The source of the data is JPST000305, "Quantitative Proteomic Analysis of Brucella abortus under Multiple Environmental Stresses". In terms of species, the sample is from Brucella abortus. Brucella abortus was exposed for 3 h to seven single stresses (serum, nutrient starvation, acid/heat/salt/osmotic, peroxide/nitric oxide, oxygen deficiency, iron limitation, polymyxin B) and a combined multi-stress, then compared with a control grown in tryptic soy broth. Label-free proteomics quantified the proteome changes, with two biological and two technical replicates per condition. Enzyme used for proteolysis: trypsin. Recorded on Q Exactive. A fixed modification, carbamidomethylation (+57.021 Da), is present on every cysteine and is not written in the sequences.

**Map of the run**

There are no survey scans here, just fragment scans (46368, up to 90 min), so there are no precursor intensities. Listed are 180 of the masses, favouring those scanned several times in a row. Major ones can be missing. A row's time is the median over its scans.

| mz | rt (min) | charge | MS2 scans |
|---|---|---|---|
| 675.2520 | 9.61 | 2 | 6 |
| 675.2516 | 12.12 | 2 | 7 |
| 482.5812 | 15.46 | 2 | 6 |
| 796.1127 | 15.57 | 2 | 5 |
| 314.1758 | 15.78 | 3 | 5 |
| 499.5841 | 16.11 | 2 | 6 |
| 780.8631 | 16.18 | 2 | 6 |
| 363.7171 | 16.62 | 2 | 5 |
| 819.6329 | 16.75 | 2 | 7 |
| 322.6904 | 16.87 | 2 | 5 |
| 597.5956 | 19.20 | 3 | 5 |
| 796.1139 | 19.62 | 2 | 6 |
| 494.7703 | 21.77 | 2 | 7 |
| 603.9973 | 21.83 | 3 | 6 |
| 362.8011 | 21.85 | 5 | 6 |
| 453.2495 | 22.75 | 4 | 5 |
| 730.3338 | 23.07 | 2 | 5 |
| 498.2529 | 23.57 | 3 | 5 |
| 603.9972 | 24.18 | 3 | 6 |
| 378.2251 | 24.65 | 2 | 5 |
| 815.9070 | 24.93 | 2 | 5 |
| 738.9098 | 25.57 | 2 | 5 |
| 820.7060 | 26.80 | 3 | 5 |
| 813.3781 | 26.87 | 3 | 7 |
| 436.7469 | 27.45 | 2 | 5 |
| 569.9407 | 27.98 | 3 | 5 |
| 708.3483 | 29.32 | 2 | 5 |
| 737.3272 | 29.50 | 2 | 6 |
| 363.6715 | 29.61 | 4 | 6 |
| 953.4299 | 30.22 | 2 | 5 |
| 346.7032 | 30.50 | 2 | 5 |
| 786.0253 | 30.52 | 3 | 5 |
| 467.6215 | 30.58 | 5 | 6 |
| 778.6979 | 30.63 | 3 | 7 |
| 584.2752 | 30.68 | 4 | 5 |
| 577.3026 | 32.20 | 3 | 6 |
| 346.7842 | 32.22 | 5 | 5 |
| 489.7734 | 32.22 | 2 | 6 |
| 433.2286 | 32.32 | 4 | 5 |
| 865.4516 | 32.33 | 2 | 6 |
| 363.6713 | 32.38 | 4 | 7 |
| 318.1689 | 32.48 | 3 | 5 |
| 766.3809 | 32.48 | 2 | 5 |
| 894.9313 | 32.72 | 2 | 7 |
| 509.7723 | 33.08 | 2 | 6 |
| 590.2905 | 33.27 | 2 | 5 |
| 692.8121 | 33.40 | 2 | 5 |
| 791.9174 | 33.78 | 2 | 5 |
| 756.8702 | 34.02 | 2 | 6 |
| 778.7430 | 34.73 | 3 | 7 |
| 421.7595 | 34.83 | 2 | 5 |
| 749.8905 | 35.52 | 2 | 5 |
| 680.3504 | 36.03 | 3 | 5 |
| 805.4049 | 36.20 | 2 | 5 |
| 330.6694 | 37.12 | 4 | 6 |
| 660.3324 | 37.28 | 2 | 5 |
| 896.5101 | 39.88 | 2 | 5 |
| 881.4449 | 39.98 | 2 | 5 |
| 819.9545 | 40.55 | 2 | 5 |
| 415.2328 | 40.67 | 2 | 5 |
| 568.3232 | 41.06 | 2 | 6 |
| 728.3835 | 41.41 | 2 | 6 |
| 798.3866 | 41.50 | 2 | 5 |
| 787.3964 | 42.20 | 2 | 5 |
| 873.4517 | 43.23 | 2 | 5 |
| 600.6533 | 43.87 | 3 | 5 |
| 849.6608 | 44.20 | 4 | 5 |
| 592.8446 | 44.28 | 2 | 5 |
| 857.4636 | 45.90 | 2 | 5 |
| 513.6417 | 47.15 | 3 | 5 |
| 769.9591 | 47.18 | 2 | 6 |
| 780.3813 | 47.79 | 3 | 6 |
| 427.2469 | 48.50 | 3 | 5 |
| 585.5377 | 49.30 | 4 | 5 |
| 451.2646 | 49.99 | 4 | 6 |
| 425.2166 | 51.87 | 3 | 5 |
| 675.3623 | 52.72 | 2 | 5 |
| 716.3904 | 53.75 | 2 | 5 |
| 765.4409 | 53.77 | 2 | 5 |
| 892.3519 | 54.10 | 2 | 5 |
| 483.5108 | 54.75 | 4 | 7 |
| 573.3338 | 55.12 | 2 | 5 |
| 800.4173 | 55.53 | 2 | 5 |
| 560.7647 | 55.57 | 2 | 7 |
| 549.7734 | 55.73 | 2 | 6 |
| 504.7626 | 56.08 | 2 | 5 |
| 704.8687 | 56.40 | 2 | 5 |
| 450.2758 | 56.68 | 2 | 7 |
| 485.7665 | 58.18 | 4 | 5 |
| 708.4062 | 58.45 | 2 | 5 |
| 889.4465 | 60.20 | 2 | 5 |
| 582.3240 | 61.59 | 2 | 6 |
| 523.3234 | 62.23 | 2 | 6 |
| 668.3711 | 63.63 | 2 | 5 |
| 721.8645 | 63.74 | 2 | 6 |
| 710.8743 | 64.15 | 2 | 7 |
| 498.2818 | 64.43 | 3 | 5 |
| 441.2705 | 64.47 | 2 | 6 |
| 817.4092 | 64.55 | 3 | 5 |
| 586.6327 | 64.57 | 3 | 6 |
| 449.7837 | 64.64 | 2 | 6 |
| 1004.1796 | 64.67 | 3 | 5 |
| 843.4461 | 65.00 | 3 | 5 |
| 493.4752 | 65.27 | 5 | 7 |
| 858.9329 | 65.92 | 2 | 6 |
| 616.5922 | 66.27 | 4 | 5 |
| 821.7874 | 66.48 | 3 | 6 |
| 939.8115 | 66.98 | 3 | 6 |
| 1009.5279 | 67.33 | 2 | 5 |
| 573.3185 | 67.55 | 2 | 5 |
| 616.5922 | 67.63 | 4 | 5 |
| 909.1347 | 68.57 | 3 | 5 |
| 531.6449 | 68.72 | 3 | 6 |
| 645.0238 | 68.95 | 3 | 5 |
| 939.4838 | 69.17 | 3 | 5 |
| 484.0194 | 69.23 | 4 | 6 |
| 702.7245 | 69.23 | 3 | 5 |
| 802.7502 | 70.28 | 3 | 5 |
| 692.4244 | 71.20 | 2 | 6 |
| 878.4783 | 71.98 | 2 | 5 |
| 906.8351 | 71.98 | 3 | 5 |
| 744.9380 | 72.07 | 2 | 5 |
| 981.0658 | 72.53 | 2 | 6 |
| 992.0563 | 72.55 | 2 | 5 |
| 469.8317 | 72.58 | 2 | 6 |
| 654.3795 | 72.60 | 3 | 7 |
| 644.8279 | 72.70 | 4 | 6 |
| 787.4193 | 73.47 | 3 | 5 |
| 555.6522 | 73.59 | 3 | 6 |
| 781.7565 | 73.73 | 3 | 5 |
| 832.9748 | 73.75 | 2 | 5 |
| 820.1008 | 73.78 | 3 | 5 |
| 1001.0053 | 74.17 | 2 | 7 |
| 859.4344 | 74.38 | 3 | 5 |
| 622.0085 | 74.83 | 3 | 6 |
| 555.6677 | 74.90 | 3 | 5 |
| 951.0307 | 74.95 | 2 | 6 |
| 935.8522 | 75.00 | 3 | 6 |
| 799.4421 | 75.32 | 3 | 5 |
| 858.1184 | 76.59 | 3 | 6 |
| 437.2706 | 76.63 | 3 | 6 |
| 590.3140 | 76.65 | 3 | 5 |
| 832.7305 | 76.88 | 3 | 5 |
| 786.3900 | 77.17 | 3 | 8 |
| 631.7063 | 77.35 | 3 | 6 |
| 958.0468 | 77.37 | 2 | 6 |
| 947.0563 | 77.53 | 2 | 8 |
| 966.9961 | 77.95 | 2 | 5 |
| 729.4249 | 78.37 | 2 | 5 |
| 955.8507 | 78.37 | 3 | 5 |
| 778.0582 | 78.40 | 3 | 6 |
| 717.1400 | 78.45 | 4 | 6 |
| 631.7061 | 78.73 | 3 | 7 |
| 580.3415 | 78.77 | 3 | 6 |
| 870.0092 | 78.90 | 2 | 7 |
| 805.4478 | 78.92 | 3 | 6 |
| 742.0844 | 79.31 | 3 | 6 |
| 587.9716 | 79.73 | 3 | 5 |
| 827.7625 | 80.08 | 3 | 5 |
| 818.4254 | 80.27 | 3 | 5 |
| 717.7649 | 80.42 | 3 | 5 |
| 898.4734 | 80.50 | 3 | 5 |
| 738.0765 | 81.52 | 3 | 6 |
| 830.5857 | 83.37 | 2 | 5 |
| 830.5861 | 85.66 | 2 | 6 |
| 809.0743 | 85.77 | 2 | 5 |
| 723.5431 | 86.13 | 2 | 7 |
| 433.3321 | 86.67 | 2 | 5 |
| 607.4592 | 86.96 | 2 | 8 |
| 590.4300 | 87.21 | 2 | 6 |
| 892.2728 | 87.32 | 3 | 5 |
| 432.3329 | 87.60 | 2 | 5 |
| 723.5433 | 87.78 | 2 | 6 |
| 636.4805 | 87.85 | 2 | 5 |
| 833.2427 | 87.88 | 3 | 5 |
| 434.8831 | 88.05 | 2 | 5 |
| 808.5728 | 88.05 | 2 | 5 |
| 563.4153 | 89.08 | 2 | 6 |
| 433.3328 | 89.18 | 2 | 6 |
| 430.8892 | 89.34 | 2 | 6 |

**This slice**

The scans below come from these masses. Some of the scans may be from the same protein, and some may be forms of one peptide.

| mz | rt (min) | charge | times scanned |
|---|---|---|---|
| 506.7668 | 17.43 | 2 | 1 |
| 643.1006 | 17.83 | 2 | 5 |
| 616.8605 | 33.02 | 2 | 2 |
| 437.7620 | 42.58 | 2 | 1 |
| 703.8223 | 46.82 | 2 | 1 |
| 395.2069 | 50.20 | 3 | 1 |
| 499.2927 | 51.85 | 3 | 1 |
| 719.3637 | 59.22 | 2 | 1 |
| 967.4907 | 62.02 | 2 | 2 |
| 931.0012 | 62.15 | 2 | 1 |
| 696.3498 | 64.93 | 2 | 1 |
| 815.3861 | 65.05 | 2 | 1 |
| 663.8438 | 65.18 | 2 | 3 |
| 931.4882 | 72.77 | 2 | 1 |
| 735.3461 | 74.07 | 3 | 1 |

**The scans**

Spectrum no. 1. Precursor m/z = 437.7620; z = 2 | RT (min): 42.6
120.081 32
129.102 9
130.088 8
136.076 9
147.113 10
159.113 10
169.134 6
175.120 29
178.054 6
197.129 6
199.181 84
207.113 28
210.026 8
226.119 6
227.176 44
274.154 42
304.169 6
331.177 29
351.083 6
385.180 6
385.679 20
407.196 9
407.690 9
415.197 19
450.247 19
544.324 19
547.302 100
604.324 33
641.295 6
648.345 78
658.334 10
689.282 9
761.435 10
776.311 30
Candidate: LLTPQFR
Confidence: very high
Competing matches: none
What each peak is: 120.081: imm F, 175.120: y1, 199.181: a2, 226.119: internal-PQ, 227.176: b2, 274.154: y4(2+), 450.247: y3, 547.302: y4, 648.345: y5, 761.435: y6

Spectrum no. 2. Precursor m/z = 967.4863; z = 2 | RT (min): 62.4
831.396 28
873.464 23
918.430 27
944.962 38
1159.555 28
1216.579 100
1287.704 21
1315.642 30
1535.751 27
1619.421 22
Candidate: ADVLGYVGGAISPEMETPK
Confidence: high
Competing matches: none
What each peak is: 831.396: y7, 918.430: y8, 1159.555: y11, 1216.579: y12, 1315.642: y13, 1535.751: y15

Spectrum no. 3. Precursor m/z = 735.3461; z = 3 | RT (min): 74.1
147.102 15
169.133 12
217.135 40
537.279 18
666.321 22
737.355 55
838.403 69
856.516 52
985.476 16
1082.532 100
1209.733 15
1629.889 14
Candidate: LMGFDAVMEQPFTAEFSQR
Confidence: high
Competing matches: none
What each peak is: 217.135: a2, 537.279: y4, 666.321: y5, 737.355: y6, 838.403: y7, 985.476: y8, 1082.532: y9

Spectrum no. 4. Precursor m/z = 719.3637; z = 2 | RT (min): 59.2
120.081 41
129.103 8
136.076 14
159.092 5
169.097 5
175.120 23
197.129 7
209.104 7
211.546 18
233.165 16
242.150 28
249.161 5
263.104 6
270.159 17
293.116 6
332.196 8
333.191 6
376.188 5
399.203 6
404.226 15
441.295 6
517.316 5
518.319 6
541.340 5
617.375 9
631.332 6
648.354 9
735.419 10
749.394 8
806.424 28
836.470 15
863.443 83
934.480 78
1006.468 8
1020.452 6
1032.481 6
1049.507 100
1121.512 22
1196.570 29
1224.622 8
Candidate: AGLFDAGGTMLASAR
Confidence: very high
Competing matches: none
What each peak is: 120.081: imm F, 175.120: y1, 242.150: b3, 263.104: internal-FD, 333.191: y3, 376.188: internal-LFD, 404.226: y4, 517.316: y5, 631.332: y6-NH3, 648.354: y6, 749.394: y7, 806.424: y8, 863.443: y9, 934.480: y10, 1032.481: y11-NH3, 1049.507: y11, 1196.570: y12

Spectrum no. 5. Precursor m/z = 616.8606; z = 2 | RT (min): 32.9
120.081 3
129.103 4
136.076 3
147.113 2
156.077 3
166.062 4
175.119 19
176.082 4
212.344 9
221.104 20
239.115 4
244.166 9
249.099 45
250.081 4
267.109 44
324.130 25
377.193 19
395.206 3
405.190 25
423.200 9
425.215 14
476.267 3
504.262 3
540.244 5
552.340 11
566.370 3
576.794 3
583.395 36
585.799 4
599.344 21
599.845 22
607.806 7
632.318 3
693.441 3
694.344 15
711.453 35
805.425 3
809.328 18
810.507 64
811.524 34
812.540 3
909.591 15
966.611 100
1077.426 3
Candidate: no reliable match

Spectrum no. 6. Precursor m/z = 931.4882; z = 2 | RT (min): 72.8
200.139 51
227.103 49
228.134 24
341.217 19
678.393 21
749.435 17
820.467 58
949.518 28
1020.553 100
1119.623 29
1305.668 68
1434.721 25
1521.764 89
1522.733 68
Candidate: NLLSEGEVAEAAGLLGYR
Confidence: very high
Competing matches: none
What each peak is: 200.139: a2, 228.134: b2, 341.217: b3, 678.393: y6, 749.435: y7, 820.467: y8, 949.518: y9, 1020.553: y10, 1119.623: y11, 1305.668: y13, 1434.721: y14, 1521.764: y15

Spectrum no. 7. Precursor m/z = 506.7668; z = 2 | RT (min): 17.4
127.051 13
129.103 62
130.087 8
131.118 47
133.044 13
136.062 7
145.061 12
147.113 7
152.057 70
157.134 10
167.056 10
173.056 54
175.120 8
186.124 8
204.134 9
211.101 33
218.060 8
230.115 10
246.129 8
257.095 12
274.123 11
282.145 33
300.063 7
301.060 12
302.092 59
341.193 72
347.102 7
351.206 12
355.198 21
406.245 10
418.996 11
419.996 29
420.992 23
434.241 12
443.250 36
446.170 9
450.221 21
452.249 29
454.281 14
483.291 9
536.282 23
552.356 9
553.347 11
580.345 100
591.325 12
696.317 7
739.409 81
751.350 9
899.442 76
Candidate: ICGEVIHGK
Confidence: very high
Competing matches: none
What each peak is: 129.103: y1-H2O, 130.087: y1-NH3, 133.044: imm C(cam), 147.113: y1, 186.124: y2-H2O, 204.134: y2, 246.129: a2, 274.123: b2, 341.193: y3, 347.102: internal-CGE, 446.170: internal-CGEV, 450.221: y8(2+), 454.281: y4, 553.347: y5, 739.409: y7, 899.442: y8

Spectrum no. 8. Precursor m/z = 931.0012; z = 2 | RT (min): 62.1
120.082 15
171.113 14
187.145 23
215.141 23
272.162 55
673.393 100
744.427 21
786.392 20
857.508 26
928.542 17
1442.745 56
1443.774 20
Candidate: TLGFPTANMALAPQTSLK
Confidence: high
Competing matches: none
What each peak is: 120.082: imm F, 171.113: internal-LG, 187.145: a2, 215.141: b2, 272.162: b3, 673.393: y6, 744.427: y7, 857.508: y8, 928.542: y9, 1442.745: y14

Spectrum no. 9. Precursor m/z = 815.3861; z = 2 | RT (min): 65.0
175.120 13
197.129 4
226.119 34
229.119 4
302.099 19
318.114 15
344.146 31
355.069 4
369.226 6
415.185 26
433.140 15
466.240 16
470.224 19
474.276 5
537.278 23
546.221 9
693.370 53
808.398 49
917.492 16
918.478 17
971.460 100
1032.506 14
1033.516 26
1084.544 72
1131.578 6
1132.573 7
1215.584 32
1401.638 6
Candidate: LDDAMLYDGVASFGR
Confidence: very high
Competing matches: none
What each peak is: 175.120: y1, 229.119: b2, 302.099: internal-DDA, 318.114: internal-DAM, 344.146: b3, 415.185: b4, 433.140: internal-DDAM, 466.240: y4, 537.278: y5, 546.221: b5, 693.370: y7, 808.398: y8, 971.460: y9, 1084.544: y10, 1215.584: y11, 1401.638: y13

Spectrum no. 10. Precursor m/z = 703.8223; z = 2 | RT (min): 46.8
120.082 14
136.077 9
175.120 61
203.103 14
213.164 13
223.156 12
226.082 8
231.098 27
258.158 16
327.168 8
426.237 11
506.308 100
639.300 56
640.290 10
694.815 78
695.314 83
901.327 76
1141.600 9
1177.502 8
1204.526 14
Candidate: no peptide assigned

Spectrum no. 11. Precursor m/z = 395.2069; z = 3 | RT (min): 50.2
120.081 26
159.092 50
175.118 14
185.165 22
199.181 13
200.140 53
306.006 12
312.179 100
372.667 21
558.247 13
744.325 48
Candidate: NIIVWMDHR
Confidence: very high
Competing matches: none
What each peak is: 159.092: imm W, 175.118: y1, 200.140: a2, 312.179: y2, 372.667: y5(2+), 558.247: y4, 744.325: y5

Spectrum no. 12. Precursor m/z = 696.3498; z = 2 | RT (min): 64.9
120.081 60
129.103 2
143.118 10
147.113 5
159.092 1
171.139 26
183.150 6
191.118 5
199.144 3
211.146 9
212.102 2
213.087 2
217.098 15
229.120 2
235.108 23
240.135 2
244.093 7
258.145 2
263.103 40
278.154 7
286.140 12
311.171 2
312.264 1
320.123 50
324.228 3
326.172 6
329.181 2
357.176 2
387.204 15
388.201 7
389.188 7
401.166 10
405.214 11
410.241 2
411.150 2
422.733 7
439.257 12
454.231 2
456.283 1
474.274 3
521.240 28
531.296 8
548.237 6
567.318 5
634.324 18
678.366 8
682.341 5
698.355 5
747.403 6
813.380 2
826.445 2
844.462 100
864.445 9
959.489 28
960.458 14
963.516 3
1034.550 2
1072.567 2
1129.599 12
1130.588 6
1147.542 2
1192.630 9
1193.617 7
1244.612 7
Candidate: FDGLDPLIDQMK
Confidence: very high
Competing matches: none
What each peak is: 120.081: imm F, 129.103: y1-H2O, 147.113: y1, 183.150: internal-PL-CO, 211.146: internal-PL, 213.087: internal-DP, 229.120: internal-LD, 235.108: a2, 244.093: internal-DQ, 263.103: b2, 278.154: y2, 286.140: internal-DGL, 320.123: b3, 324.228: internal-PLI, 326.172: internal-LDP, 357.176: internal-IDQ, 388.201: y3-H2O, 389.188: y3-NH3, 401.166: internal-DGLD, 422.733: y7(2+), 439.257: internal-LDPL, 521.240: y4, 548.237: b5, 567.318: internal-PLIDQ, 634.324: y5, 698.355: internal-PLIDQM, 747.403: y6, 826.445: y7-H2O, 844.462: y7, 959.489: y8, 1072.567: y9, 1129.599: y10, 1244.612: y11
Apparently also in the isolation window: VVGTAVWFGPVMK (2+), giving 199.144: b2, 474.274: y4, 531.296: y5, 678.366: y6, 864.445: y7, 963.516: y8, 1034.550: y9

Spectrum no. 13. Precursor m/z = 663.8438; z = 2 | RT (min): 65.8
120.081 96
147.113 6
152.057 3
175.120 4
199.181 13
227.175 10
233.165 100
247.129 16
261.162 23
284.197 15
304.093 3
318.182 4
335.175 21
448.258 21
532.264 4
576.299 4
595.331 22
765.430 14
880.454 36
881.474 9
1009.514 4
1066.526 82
Candidate: unidentified

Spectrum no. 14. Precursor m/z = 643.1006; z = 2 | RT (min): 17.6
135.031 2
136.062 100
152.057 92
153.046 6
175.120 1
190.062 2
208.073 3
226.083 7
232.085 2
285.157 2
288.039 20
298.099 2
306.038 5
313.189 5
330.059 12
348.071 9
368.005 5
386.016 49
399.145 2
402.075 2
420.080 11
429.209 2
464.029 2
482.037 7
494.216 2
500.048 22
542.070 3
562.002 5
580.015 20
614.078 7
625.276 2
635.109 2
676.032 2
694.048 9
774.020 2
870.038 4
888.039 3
Candidate: none found

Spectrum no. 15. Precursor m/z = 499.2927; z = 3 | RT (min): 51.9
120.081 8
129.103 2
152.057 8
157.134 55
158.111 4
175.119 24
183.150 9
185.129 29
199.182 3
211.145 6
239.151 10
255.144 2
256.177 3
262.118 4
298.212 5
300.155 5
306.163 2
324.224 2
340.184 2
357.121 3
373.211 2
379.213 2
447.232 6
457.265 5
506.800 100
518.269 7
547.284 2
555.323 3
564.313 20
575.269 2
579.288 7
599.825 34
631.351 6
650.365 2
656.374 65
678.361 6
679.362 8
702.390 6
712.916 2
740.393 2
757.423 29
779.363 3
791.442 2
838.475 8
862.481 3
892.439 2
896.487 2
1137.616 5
Candidate: ALLADVRPISGLDR
Confidence: very high
Competing matches: none
What each peak is: 157.134: a2, 175.119: y1, 183.150: internal-PI-CO, 185.129: b2, 211.145: internal-PI, 256.177: internal-VR, 298.212: b3, 300.155: internal-LAD, 379.213: y7(2+), 457.265: y8(2+), 506.800: y9(2+), 547.284: y5, 564.313: y10(2+), 656.374: y12(2+), 712.916: y13(2+), 740.393: y7-NH3, 757.423: y7

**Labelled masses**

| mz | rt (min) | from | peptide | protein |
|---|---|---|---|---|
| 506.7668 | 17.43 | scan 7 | ICGEVIHGK | ribF |
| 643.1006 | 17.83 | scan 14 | unknown | - |
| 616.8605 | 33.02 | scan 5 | unknown | - |
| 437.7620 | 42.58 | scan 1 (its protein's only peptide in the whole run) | LLTPQFR | Sulfate transporter family protein (Q57FK9) (rests on one peptide) |
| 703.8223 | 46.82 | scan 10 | unknown | - |
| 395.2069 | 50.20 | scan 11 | NIIVWMDHR | Ribitol kinase (Q576Y6) |
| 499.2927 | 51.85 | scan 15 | ALLADVRPISGLDR | ribF |
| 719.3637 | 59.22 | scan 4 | AGLFDAGGTMLASAR | Ribitol kinase (Q576Y6) |
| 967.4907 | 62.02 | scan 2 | ADVLGYVGGAISPEMETPK | Ribitol kinase (Q576Y6) |
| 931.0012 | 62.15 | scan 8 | TLGFPTANMALAPQTSLK | ribF |
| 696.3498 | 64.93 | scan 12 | FDGLDPLIDQMK | ribF |
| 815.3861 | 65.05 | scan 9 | LDDAMLYDGVASFGR | ribF |
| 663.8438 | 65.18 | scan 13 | unknown | - |
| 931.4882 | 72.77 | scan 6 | NLLSEGEVAEAAGLLGYR | ribF |
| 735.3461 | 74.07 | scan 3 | LMGFDAVMEQPFTAEFSQR | ribF |

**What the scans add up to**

- Scans 2, 4 and 11: 3 peptides of Ribitol kinase (BruAb2_0911, Q576Y6). These scans cover residues 17-31, 105-113 and 126-144 of its 534 residues.
- Scans 3, 6, 7, 8, 9, 12 and 15: 7 peptides of Riboflavin biosynthesis protein (ribF, Q579P4). These scans cover residues 74-92, 162-179, 182-190, 195-212, 222-236, 278-289 and 297-310 of its 315 residues.